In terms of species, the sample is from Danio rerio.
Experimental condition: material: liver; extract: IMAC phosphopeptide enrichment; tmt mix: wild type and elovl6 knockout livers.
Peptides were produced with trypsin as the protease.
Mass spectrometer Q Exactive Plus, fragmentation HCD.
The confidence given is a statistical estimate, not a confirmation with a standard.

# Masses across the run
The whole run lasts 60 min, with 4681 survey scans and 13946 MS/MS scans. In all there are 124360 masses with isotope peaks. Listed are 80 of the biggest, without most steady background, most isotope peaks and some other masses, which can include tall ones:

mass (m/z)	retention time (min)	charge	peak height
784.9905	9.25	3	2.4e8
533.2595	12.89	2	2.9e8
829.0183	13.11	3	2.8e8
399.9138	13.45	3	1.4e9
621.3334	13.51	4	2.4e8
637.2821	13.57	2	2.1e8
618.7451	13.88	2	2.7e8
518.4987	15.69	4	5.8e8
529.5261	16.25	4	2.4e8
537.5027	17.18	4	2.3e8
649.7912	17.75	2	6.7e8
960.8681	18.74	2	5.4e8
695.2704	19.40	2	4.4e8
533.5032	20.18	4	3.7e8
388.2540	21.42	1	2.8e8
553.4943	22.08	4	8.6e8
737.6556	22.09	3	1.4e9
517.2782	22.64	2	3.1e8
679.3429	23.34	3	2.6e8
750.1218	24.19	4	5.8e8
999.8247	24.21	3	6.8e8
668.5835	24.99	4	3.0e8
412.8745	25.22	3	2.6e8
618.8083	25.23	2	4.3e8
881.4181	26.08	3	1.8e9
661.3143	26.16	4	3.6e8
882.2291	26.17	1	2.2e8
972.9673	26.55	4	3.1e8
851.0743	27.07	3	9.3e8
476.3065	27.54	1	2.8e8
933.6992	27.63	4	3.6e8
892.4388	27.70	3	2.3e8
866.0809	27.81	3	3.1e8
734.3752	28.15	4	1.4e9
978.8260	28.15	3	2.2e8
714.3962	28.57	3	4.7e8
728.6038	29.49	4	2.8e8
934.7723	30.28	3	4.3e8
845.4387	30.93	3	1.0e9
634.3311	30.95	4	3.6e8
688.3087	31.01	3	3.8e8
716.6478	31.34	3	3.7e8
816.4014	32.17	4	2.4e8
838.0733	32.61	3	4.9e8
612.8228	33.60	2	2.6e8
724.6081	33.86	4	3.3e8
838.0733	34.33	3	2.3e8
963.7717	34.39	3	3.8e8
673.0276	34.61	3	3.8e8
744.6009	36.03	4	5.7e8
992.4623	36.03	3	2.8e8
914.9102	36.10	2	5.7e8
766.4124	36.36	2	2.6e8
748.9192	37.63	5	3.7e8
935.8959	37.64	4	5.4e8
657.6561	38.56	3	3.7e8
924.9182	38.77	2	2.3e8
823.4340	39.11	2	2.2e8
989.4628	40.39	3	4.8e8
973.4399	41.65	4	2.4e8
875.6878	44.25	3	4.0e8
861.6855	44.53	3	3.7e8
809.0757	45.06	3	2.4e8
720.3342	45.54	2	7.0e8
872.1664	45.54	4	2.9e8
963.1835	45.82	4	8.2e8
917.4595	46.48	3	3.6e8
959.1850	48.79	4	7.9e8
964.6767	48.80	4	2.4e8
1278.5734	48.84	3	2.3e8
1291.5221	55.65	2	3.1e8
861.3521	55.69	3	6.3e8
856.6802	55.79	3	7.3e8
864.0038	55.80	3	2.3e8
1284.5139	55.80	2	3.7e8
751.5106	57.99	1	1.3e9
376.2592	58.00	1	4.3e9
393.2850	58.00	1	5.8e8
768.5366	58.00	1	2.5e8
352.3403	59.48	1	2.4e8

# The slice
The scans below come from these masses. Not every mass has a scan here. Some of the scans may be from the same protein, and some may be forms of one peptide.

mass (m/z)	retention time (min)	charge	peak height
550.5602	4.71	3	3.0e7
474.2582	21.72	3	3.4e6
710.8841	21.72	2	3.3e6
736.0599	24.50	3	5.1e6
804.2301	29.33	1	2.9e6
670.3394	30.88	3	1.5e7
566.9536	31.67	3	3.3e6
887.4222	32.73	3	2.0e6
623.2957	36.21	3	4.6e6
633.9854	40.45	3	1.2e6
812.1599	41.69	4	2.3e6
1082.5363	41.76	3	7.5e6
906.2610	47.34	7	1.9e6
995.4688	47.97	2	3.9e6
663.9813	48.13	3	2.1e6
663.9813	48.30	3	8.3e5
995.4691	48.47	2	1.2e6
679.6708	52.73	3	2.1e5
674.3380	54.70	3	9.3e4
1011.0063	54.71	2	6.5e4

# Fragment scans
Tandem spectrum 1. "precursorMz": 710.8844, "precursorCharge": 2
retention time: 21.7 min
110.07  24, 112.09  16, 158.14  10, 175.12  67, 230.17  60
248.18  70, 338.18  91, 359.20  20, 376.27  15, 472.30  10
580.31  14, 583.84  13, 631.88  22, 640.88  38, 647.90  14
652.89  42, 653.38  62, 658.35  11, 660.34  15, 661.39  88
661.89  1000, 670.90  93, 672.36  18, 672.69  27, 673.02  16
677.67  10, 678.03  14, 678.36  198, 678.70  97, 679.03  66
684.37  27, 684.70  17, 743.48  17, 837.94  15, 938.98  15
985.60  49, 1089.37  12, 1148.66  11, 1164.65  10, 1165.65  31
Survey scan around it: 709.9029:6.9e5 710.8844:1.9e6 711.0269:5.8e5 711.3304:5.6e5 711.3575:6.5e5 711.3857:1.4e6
Suggested sequence: [TMT6plex]-S[Phospho]K[TMT6plex]SLEYR
Reliability: tentative, 50%
Competing matches: [TMT6plex]-SK[TMT6plex]S[Phospho]LEYR [tentative, 50%]
The fragments leave the site open.
Peaks accounted for, assuming the first:
| m/z | ion |
|---|---|
| 661.89 | parent-H3PO4 2+ |
| 338.18 | y2 |
| 175.12 | y1 |
| 230.17 | intact tag |
| 985.60 | b5-H3PO4 |
| 743.48 | b3-H3PO4 |
| 112.09 | R-NH3 immonium |
| 580.31 | y4 |
| 1148.66 | b6-H3PO4 |

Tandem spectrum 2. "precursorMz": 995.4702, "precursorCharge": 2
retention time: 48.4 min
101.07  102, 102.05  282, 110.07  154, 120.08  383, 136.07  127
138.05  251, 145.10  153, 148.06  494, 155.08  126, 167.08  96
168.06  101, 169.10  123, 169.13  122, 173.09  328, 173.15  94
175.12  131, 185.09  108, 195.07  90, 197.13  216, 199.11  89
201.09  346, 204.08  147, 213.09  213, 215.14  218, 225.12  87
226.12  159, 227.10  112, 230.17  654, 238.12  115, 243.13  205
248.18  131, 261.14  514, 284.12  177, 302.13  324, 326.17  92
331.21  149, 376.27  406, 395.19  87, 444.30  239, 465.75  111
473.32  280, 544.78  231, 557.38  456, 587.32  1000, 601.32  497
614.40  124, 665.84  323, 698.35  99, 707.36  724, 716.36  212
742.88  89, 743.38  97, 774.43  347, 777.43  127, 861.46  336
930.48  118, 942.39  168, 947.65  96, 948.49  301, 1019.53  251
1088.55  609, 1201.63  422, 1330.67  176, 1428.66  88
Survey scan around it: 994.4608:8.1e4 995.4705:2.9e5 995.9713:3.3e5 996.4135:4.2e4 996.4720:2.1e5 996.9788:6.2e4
Suggested sequence: [TMT6plex]-TLLGC[Carbamidomethyl]SSAS[Phospho]IETAELE
Reliability: confident, 99%
Peaks accounted for:
| m/z | ion |
|---|---|
| 230.17 | intact tag |
| 1088.55 | b9-H3PO4 |
| 261.14 | y2 |
| 148.06 | y1 |
| 557.38 | b3 |
| 1201.63 | b10-H3PO4 |
| 774.43 | b5 |
| 861.46 | b6 |
| 302.13 | int(ETA) |
| 948.49 | b7 |
| 102.05 | E immonium |
| 1019.53 | b8 |
| 444.30 | b2 |
| 243.13 | y2-H2O |
| 284.12 | int(ETA-H2O) |
| 1330.67 | b11-H3PO4 |
| 331.21 | b1 |
| 614.40 | b4 |
| 930.48 | b7-H2O |
| 1428.66 | b11 |

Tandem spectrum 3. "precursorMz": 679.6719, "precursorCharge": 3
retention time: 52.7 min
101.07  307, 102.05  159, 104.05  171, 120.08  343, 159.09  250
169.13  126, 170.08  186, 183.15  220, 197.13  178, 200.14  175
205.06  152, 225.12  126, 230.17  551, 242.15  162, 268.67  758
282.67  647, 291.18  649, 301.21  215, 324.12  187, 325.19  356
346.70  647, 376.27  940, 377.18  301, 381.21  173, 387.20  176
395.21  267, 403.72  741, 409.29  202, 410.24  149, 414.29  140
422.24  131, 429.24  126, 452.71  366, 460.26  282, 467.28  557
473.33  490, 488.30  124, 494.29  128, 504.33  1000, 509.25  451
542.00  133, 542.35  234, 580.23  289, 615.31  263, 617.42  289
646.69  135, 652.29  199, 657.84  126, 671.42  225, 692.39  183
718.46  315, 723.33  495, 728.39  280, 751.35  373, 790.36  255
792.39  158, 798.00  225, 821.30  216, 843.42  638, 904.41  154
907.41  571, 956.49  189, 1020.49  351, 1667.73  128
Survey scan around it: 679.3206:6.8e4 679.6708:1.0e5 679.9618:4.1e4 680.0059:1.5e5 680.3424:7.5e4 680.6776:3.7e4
Suggested sequence: [TMT6plex]-APS[Phospho]PQNLLDLVEM[Oxidation]ER
Reliability: confident, 99%
Peaks accounted for:
| m/z | ion |
|---|---|
| 843.42 | y7-CH4SO |
| 907.41 | y7 |
| 467.28 | b3-H3PO4 |
| 230.17 | intact tag |
| 1020.49 | y8 |
| 101.07 | Q immonium |
| 580.23 | y4 |
| 728.39 | y6-CH4SO |
| 615.31 | y10-H2O 2+ |
| 790.36 | b5 |
| 301.21 | b1 |
| 956.49 | y8-CH4SO |
| 692.39 | b5-H3PO4 |
| 387.20 | y3-CH4SO |
| 104.05 | M immonium |
| 102.05 | E immonium |
| 792.39 | y6 |
| 904.41 | b6 |

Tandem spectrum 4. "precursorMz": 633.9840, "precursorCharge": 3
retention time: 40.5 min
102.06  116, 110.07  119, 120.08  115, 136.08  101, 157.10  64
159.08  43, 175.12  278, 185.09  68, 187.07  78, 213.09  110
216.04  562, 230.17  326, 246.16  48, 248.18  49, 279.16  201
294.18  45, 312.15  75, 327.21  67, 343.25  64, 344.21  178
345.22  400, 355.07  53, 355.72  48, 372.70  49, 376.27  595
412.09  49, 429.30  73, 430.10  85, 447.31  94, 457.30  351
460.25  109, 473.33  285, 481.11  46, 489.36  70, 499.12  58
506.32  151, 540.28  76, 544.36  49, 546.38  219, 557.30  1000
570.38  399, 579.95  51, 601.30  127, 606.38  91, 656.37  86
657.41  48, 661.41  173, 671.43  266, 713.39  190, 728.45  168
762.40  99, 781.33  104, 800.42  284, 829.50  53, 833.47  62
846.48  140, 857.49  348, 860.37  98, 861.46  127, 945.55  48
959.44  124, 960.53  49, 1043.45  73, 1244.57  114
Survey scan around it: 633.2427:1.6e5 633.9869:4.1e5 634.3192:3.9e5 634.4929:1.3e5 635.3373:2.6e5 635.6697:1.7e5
Suggested sequence: [TMT6plex]-NLLTGEY[Phospho]SGVPDVAR
Reliability: confident, 98%
Peaks accounted for:
| m/z | ion |
|---|---|
| 557.30 | y5 |
| 216.04 | Y(ph) immonium |
| 345.22 | y3 |
| 570.38 | b3 |
| 457.30 | b2 |
| 857.49 | b6 |
| 230.17 | intact tag |
| 800.42 | y8 |
| 175.12 | y1 |
| 671.43 | b4 |
| 279.16 | y5 2+ |
| 713.39 | y7 |
| 344.21 | b1 |
| 728.45 | b5 |
| 102.06 | E immonium |
| 1244.57 | b9 |
| 213.09 | int(PD) |
| 460.25 | y4 |
| 136.08 | Y immonium |
| 656.37 | y6 |
| 430.10 | int(GEY[Phospho]) |
| 187.07 | int(GE) |
| 540.28 | y5-NH3 |
| 312.15 | int(VPD) |
| 429.30 | a2 |
| 1043.45 | y9 |
| 185.09 | int(PD-CO) |
| 327.21 | y3-H2O |
| 157.10 | int(GV) |
| 829.50 | a6 |
| 412.09 | int(GEY[Phospho]-H2O) |
| 246.16 | y2 |
| 159.08 | int(TG) |

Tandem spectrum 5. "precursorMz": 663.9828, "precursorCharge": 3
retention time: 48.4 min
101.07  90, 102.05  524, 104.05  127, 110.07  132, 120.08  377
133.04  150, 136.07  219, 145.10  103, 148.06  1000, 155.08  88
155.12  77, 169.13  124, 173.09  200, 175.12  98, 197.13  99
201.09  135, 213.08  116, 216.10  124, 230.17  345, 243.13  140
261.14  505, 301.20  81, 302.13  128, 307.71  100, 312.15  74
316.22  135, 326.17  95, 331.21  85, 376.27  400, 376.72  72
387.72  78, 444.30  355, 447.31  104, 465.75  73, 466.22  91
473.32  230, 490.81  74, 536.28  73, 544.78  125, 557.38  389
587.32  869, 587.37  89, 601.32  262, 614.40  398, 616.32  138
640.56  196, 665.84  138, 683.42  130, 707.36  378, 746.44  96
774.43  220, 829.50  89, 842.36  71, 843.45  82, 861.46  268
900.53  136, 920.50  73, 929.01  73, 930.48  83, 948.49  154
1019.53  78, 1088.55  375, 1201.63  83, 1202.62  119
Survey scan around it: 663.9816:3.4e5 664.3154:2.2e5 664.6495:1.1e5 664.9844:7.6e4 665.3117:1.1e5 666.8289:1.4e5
The same neutral mass as scan 2, in a different charge state and at about the same time. The peaks in common include scan 2's b3, b4, b5, b6, b7, b8, y1 and y2.
Suggested sequence: [TMT6plex]-TLLGC[Carbamidomethyl]SSAS[Phospho]IETAELE
Reliability: confident, 98%
Peaks accounted for:
| m/z | ion |
|---|---|
| 148.06 | y1 |
| 102.05 | E immonium |
| 261.14 | y2 |
| 614.40 | b4 |
| 557.38 | b3 |
| 1088.55 | b9-H3PO4 |
| 444.30 | b2 |
| 230.17 | intact tag |
| 861.46 | b6 |
| 774.43 | b5 |
| 948.49 | b7 |
| 133.04 | C(cam) immonium |
| 243.13 | y2-H2O |
| 302.13 | int(ETA) |
| 1202.62 | b10-H3PO4 isotope |
| 746.44 | a5 |
| 331.21 | b1 |
| 930.48 | b7-H2O |
| 1201.63 | b10-H3PO4 |
| 843.45 | b6-H2O |
| 1019.53 | b8 |
| 920.50 | a7 |

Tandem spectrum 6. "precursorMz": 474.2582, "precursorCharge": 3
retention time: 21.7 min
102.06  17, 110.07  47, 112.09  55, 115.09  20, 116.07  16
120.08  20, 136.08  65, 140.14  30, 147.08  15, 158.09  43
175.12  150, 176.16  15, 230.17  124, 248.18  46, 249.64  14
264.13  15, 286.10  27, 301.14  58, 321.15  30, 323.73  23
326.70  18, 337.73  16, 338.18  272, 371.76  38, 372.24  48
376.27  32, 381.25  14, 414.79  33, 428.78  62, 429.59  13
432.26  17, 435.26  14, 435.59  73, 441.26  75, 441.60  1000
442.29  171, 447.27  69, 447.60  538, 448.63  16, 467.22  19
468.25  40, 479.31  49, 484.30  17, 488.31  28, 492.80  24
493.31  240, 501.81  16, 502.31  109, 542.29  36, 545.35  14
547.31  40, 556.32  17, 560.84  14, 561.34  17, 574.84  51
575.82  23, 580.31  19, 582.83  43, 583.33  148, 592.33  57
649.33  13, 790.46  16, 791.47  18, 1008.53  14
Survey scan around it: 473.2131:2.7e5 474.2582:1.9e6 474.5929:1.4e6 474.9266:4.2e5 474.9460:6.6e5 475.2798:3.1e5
Suggested sequence: [TMT6plex]-SK[TMT6plex]S[Phospho]LEYR
Reliability: fairly confident, 90%
Competing matches: [TMT6plex]-S[Phospho]K[TMT6plex]SLEYR [doubtful, 5%]
The fragments leave the site open.
Peaks accounted for, assuming the first:
| m/z | ion |
|---|---|
| 441.60 | parent-H3PO4 3+ |
| 338.18 | y2 |
| 493.31 | b5-H3PO4 2+ |
| 175.12 | y1 |
| 230.17 | intact tag |
| 136.08 | Y immonium |
| 428.78 | b4-H3PO4 2+ |
| 112.09 | R-NH3 immonium |
| 574.84 | b6-H3PO4 2+ |
| 372.24 | b3-H3PO4 2+ |
| 158.09 | y1-NH3 |
| 468.25 | parent-H2O 3+ |
| 542.29 | b5 2+ |
| 321.15 | y2-NH3 |
| 580.31 | y4 |
| 467.22 | y3 |
| 102.06 | E immonium |
| 337.73 | b2 2+ |
| 649.33 | y5-H3PO4 |

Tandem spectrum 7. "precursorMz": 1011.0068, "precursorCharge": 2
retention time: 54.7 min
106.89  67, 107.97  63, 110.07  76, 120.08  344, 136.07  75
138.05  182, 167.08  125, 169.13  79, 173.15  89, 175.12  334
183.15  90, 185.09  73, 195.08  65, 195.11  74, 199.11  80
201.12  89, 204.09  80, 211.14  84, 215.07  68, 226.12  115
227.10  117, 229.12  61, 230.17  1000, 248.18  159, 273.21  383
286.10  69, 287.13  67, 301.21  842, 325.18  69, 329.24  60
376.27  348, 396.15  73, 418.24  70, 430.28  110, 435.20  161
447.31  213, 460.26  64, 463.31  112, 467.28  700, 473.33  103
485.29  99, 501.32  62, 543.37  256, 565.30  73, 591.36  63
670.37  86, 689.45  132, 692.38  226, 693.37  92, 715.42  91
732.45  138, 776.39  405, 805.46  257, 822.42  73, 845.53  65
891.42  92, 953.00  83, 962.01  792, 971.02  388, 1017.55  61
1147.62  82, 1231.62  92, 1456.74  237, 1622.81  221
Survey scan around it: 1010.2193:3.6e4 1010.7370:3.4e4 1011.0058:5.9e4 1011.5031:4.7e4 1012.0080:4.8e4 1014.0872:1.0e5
Compared with scan 3, the neutral mass is about 15.99 Da lighter. The peaks in common include scan 3's b1. Moved by the same mass: scan 3's y6 to 776.39, y7 to 891.42.
Suggested sequence: [TMT6plex]-APS[Phospho]PQNLLDLVEMER
Reliability: confident, 99%
Peaks accounted for:
| m/z | ion |
|---|---|
| 230.17 | intact tag |
| 301.21 | b1 |
| 962.01 | parent-H3PO4 2+ |
| 467.28 | b3-H3PO4 |
| 776.39 | y6 |
| 273.21 | a1 |
| 175.12 | y1 |
| 1456.74 | y12 |
| 1622.81 | y14-H3PO4 |
| 435.20 | y3 |
| 1231.62 | y10 |
| 891.42 | y7 |
| 1147.62 | b9-H3PO4 |
| 287.13 | y2-NH3 |

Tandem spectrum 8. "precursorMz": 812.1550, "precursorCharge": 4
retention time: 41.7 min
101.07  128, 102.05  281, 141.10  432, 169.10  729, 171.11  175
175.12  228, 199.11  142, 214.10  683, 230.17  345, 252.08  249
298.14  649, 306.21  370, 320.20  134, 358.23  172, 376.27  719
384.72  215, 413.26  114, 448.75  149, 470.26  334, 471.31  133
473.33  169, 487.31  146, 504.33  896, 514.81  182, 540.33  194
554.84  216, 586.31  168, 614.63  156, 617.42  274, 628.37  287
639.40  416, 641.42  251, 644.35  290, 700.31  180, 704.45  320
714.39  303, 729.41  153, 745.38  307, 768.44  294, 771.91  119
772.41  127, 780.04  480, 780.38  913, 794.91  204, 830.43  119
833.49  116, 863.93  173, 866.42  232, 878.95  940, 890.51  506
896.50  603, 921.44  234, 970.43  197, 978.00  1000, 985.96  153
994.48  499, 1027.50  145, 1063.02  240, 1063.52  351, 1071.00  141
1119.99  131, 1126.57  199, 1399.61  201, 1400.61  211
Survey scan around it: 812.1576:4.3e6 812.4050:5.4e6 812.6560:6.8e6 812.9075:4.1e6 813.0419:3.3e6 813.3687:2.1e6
Suggested sequence: [TMT6plex]-QLS[Phospho]VEQPAEPTPAVSDSGDK[TMT6plex]YSVFR
Reliability: fairly confident, 90%
Peaks accounted for:
| m/z | ion |
|---|---|
| 978.00 | y16 2+ |
| 878.95 | y14 2+ |
| 298.14 | int(PAE) |
| 896.50 | b6-H3PO4 |
| 994.48 | b6 |
| 639.40 | b4-H3PO4 |
| 230.17 | intact tag |
| 745.38 | y11 2+ |
| 768.44 | b5-H3PO4 |
| 644.35 | y9 2+ |
| 102.05 | E immonium |
| 866.42 | b5 |
| 175.12 | y1 |
| 794.91 | y12 2+ |
| 1126.57 | y19 2+ |
| 540.33 | b3-H3PO4 |
| 514.81 | y6 2+ |
| 358.23 | b1 |
| 586.31 | y14 3+ |
| 471.31 | b2 |
| 101.07 | Q immonium |
| 830.43 | y13 2+ |

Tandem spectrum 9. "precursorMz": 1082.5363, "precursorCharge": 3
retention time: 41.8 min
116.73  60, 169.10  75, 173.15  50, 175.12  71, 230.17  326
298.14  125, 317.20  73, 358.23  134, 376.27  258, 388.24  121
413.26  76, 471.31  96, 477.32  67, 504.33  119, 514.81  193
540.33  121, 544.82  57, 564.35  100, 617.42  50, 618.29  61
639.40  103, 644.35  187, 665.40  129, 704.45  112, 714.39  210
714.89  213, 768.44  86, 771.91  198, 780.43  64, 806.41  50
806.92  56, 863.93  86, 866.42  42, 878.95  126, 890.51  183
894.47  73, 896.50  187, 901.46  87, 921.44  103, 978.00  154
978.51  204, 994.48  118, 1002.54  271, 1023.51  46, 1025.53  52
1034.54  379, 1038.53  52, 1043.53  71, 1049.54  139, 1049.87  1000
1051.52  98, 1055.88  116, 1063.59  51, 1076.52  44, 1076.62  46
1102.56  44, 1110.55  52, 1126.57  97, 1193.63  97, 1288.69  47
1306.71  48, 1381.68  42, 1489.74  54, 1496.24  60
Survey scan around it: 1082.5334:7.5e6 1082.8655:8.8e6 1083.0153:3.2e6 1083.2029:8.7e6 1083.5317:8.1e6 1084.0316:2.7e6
The same neutral mass as scan 8, in a different charge state and at about the same time. The peaks in common include that scan's b5, b6, y1, y6 2+, y9 2+, y14 2+, y16 2+ and y19 2+.
Suggested sequence: [TMT6plex]-QLS[Phospho]VEQPAEPTPAVSDSGDK[TMT6plex]YSVFR
Reliability: fairly confident, 90%
Peaks accounted for:
| m/z | ion |
|---|---|
| 1049.87 | parent-H3PO4 3+ |
| 230.17 | intact tag |
| 978.51 | y16 2+ isotope |
| 514.81 | y6 2+ |
| 644.35 | y9 2+ |
| 896.50 | b6-H3PO4 |
| 978.00 | y16 2+ |
| 358.23 | b1 |
| 878.95 | y14 2+ |
| 298.14 | int(PAE) |
| 540.33 | b3-H3PO4 |
| 994.48 | b6 |
| 639.40 | b4-H3PO4 |
| 1193.63 | b9-H3PO4 |
| 1126.57 | y19 2+ |
| 471.31 | b2 |
| 768.44 | b5-H3PO4 |
| 175.12 | y1 |
| 866.42 | b5 |

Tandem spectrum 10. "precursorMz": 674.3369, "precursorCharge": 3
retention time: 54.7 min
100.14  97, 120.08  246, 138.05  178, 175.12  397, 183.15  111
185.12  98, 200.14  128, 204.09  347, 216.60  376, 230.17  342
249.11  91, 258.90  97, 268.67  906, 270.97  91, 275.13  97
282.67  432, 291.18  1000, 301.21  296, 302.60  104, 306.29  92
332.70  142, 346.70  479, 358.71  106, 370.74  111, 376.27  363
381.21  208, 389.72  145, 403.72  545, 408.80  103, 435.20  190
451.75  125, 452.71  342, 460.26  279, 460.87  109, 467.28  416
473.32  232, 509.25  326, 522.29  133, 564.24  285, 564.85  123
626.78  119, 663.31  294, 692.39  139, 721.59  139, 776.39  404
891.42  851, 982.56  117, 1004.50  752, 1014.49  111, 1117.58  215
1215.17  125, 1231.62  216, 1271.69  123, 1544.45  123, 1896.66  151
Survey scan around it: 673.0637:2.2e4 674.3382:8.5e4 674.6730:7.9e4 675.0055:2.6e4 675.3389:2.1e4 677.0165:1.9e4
The same neutral mass as scan 7, in a different charge state and at about the same time. Shared peaks include scan 7's b1, y1, y3, y6, y7 and y10.
Suggested sequence: [TMT6plex]-APS[Phospho]PQNLLDLVEMER
Reliability: confident, 99%
Peaks accounted for:
| m/z | ion |
|---|---|
| 891.42 | y7 |
| 1004.50 | y8 |
| 467.28 | b3-H3PO4 |
| 776.39 | y6 |
| 175.12 | y1 |
| 230.17 | intact tag |
| 301.21 | b1 |
| 663.31 | y5 |
| 564.24 | y4 |
| 1231.62 | y10 |
| 1117.58 | y9 |
| 435.20 | y3 |
| 692.39 | b5-H3PO4 |

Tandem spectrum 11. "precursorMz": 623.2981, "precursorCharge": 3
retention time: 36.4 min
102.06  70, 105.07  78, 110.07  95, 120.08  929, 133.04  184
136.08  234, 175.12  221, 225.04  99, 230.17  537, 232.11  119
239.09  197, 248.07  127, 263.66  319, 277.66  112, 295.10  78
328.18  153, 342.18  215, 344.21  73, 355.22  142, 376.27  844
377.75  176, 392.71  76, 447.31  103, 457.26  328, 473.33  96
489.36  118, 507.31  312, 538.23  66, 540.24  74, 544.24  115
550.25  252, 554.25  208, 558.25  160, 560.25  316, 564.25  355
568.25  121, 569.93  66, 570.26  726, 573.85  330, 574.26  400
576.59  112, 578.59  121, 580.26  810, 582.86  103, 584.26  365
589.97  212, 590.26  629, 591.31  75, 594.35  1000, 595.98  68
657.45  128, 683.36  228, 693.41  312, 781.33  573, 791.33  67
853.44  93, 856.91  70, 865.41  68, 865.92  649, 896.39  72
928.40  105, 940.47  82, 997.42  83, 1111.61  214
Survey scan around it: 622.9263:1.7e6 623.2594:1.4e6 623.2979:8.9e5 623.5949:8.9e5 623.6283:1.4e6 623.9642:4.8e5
Suggested sequence: [TMT6plex]-ATS[Phospho]PDFSC[Carbamidomethyl]VSMK[TMT6plex]
Reliability: fairly confident, 90%
Competing matches: [TMT6plex]-AT[Phospho]SPDFSC[Carbamidomethyl]VSMK[TMT6plex] [doubtful, 10%]
The fragments leave the site open.
Peaks accounted for, assuming the first:
| m/z | ion |
|---|---|
| 594.35 | y3 |
| 120.08 | F immonium |
| 376.27 | y1 |
| 781.33 | b5 |
| 230.17 | intact tag |
| 693.41 | y4 |
| 507.31 | y2 |
| 683.36 | b5-H3PO4 |
| 133.04 | C(cam) immonium |
| 928.40 | b6 |
| 853.44 | y5 |
| 997.42 | b7-H2O |
| 940.47 | y6 |

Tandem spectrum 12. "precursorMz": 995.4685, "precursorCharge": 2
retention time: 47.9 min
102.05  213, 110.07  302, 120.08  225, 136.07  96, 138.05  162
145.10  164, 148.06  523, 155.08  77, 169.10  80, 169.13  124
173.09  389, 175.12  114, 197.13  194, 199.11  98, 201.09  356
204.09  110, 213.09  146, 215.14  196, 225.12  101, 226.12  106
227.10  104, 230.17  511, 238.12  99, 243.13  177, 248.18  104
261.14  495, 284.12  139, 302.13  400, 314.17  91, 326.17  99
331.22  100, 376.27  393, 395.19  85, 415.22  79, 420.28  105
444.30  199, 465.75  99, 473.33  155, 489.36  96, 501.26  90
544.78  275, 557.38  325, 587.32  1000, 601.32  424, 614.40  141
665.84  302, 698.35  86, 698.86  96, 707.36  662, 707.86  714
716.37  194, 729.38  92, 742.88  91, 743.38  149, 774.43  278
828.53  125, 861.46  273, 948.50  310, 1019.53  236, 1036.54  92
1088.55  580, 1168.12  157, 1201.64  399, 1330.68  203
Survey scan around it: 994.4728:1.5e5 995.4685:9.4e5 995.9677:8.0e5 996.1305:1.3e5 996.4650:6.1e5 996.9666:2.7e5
Same precursor as scan 2. The peaks in common include scan 2's b3, b4, b5, b6, b7, b8, y1 and y2.
Suggested sequence: [TMT6plex]-TLLGC[Carbamidomethyl]SSAS[Phospho]IETAELE
Reliability: confident, 98%
Peaks accounted for:
| m/z | ion |
|---|---|
| 1088.55 | b9-H3PO4 |
| 148.06 | y1 |
| 230.17 | intact tag |
| 261.14 | y2 |
| 302.13 | int(ETA) |
| 1201.64 | b10-H3PO4 |
| 557.38 | b3 |
| 948.50 | b7 |
| 774.43 | b5 |
| 861.46 | b6 |
| 1019.53 | b8 |
| 102.05 | E immonium |
| 1330.68 | b11-H3PO4 |
| 444.30 | b2 |
| 243.13 | y2-H2O |
| 614.40 | b4 |
| 284.12 | int(ETA-H2O) |
| 331.22 | b1 |
| 314.17 | int(AEL) |
| 415.22 | int(IETA) |

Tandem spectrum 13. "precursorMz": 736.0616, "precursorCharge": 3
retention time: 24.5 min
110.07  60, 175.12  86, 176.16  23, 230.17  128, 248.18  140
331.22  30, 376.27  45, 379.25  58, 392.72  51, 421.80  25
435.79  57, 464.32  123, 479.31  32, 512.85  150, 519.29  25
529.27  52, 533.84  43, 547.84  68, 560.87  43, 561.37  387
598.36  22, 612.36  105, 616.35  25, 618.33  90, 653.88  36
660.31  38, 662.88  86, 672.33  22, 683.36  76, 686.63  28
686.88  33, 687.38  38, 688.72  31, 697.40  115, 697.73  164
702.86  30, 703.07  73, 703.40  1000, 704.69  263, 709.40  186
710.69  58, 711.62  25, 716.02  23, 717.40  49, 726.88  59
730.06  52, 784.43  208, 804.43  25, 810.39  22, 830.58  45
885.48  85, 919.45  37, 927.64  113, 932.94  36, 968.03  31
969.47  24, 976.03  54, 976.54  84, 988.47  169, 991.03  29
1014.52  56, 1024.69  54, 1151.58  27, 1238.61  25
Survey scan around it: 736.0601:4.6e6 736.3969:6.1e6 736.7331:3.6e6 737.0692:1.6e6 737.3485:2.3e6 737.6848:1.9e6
Suggested sequence: [TMT6plex]-TK[TMT6plex]S[Phospho]ISHETPPSLQSR
Reliability: fairly confident, 95%
Competing matches: [TMT6plex]-T[Phospho]K[TMT6plex]SISHETPPSLQSR [doubtful, 5%]
The fragments leave the site open.
Peaks accounted for, assuming the first:
| m/z | ion |
|---|---|
| 703.40 | parent-H3PO4 3+ |
| 784.43 | y7 |
| 230.17 | intact tag |
| 612.36 | b7-H3PO4 2+ |
| 175.12 | y1 |
| 662.88 | b8-H3PO4 2+ |
| 885.48 | y8 |
| 547.84 | b6-H3PO4 2+ |
| 110.07 | H immonium |
| 379.25 | b3-H3PO4 2+ |
| 435.79 | b4-H3PO4 2+ |
| 1014.52 | y9 |
| 730.06 | parent-H2O 3+ |
| 392.72 | y7 2+ |
| 687.38 | y6 |
| 479.31 | b5-H3PO4 2+ |
| 331.22 | b1 |
| 702.86 | b8-H2O 2+ |
| 1151.58 | y10 |
| 1238.61 | y11 |
| 519.29 | b5-H2O 2+ |

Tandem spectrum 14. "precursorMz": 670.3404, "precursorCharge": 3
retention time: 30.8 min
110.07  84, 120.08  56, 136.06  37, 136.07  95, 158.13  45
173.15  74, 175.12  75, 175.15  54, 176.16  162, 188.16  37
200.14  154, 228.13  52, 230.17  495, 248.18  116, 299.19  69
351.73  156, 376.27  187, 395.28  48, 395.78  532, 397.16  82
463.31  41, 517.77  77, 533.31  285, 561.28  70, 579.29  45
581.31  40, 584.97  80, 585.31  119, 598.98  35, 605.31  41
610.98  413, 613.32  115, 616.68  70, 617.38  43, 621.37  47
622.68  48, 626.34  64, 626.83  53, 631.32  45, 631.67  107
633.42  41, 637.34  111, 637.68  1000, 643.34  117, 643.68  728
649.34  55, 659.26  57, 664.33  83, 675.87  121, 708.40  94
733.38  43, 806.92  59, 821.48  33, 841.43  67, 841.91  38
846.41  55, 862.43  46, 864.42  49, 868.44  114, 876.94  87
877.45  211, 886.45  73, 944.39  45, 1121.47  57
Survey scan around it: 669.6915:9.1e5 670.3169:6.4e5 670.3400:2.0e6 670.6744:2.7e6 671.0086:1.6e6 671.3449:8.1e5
Suggested sequence: [TMT6plex]-S[Phospho]FDVADC[Carbamidomethyl]DGK[TMT6plex]K[TMT6plex]
Reliability: confident, 99%
Peaks accounted for:
| m/z | ion |
|---|---|
| 637.68 | parent-H3PO4 3+ |
| 395.78 | y3 2+ |
| 230.17 | intact tag |
| 533.31 | y5 2+ |
| 376.27 | y1 |
| 675.87 | y8 2+ |
| 664.33 | parent-H2O 3+ |
| 397.16 | b1 |
| 561.28 | b3-H3PO4 |
| 626.34 | y7 2+ |
| 806.92 | y10 2+ |
| 1121.47 | b8-H3PO4 |
| 659.26 | b3 |
| 120.08 | F immonium |
| 846.41 | b6-H3PO4 |
| 944.39 | b6 |
| 733.38 | y9 2+ |

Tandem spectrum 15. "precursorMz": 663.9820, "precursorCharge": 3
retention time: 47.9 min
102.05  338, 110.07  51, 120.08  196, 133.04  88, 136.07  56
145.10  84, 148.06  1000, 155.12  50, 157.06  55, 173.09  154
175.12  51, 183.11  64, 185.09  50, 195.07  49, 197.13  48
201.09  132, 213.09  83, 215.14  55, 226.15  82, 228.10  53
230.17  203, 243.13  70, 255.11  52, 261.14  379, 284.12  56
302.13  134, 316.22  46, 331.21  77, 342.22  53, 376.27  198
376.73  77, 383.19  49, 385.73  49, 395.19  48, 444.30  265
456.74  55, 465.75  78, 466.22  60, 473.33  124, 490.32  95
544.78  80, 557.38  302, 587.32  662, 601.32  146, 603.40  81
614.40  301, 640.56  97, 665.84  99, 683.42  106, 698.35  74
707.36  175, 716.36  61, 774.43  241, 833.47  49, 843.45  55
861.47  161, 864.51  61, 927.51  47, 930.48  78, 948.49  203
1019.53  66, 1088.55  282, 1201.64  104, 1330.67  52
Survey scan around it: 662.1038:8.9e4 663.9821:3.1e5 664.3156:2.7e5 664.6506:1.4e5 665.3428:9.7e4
The same neutral mass as scan 2, in a different charge state. The peaks in common include scan 2's b3, b4, b5, b6, b7, b8, y1 and y2.
Suggested sequence: [TMT6plex]-TLLGC[Carbamidomethyl]SSAS[Phospho]IETAELE
Reliability: confident, 98%
Peaks accounted for:
| m/z | ion |
|---|---|
| 148.06 | y1 |
| 261.14 | y2 |
| 102.05 | E immonium |
| 557.38 | b3 |
| 614.40 | b4 |
| 1088.55 | b9-H3PO4 |
| 444.30 | b2 |
| 774.43 | b5 |
| 948.49 | b7 |
| 230.17 | intact tag |
| 861.47 | b6 |
| 173.09 | int(TA) |
| 302.13 | int(ETA) |
| 201.09 | int(AE) |
| 1201.64 | b10-H3PO4 |
| 133.04 | C(cam) immonium |
| 145.10 | int(TA-CO) |
| 930.48 | b7-H2O |
| 331.21 | b1 |
| 243.13 | y2-H2O |
| 1019.53 | b8 |
| 284.12 | int(ETA-H2O) |
| 843.45 | b6-H2O |
| 1330.67 | b11-H3PO4 |
| 833.47 | a6 |

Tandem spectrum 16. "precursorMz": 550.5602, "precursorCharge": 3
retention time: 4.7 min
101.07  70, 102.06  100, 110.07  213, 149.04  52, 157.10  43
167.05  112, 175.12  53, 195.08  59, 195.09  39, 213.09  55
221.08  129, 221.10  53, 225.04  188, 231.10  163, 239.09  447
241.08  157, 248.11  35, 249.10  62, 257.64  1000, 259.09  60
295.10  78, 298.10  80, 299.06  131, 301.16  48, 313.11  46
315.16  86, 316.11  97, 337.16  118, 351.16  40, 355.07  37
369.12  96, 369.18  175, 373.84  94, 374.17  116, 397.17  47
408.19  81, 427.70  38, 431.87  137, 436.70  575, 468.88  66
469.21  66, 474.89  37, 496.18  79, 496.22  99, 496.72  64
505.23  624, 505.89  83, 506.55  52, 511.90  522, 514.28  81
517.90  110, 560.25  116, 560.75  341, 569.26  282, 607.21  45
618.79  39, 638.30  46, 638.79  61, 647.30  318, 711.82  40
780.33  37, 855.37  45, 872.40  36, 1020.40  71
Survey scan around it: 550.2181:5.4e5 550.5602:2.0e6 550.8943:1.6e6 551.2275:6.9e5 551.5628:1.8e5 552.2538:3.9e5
Suggested sequence: unassigned

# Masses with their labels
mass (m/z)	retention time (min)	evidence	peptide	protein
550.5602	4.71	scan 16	unassigned	-
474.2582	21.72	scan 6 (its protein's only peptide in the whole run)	[TMT6plex]-SK[TMT6plex]S[Phospho]LEYR (site uncertain)	aldh3a2b (rests on one peptide)
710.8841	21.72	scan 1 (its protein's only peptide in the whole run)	[TMT6plex]-S[Phospho]K[TMT6plex]SLEYR (site uncertain)	aldh3a2b (rests on one peptide)
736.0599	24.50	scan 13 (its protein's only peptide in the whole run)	[TMT6plex]-TK[TMT6plex]S[Phospho]ISHETPPSLQSR (site uncertain)	RAS guanyl-releasing protein 2 (A0AC58G1U0) (rests on one peptide)
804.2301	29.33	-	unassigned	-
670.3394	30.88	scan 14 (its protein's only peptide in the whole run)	[TMT6plex]-S[Phospho]FDVADC[Carbamidomethyl]DGK[TMT6plex]K[TMT6plex]	tbc1d2b (rests on one peptide)
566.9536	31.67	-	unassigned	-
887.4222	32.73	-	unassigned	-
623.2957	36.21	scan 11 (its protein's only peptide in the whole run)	[TMT6plex]-ATS[Phospho]PDFSC[Carbamidomethyl]VSMK[TMT6plex] (site uncertain)	NACHT, LRR and PYD domains-containing protein 3-like isoform X1 (A0AC58J421) (rests on one peptide)
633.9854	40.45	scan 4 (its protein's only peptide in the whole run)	[TMT6plex]-NLLTGEY[Phospho]SGVPDVAR	aco2 (rests on one peptide)
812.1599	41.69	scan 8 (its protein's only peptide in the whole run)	[TMT6plex]-QLS[Phospho]VEQPAEPTPAVSDSGDK[TMT6plex]YSVFR	synrg (rests on one peptide)
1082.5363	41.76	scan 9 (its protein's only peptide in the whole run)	[TMT6plex]-QLS[Phospho]VEQPAEPTPAVSDSGDK[TMT6plex]YSVFR	synrg (rests on one peptide)
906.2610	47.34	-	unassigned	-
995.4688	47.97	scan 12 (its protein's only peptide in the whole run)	[TMT6plex]-TLLGC[Carbamidomethyl]SSAS[Phospho]IETAELE	asmtl (rests on one peptide)
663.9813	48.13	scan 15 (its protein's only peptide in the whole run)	[TMT6plex]-TLLGC[Carbamidomethyl]SSAS[Phospho]IETAELE	asmtl (rests on one peptide)
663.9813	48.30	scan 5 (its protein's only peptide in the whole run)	[TMT6plex]-TLLGC[Carbamidomethyl]SSAS[Phospho]IETAELE	asmtl (rests on one peptide)
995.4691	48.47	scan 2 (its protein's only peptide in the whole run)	[TMT6plex]-TLLGC[Carbamidomethyl]SSAS[Phospho]IETAELE	asmtl (rests on one peptide)
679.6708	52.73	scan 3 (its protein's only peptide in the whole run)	[TMT6plex]-APS[Phospho]PQNLLDLVEM[Oxidation]ER	phldb3 (rests on one peptide)
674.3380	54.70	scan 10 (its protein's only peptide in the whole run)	[TMT6plex]-APS[Phospho]PQNLLDLVEMER	phldb3 (rests on one peptide)
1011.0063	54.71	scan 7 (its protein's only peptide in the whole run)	[TMT6plex]-APS[Phospho]PQNLLDLVEMER	phldb3 (rests on one peptide)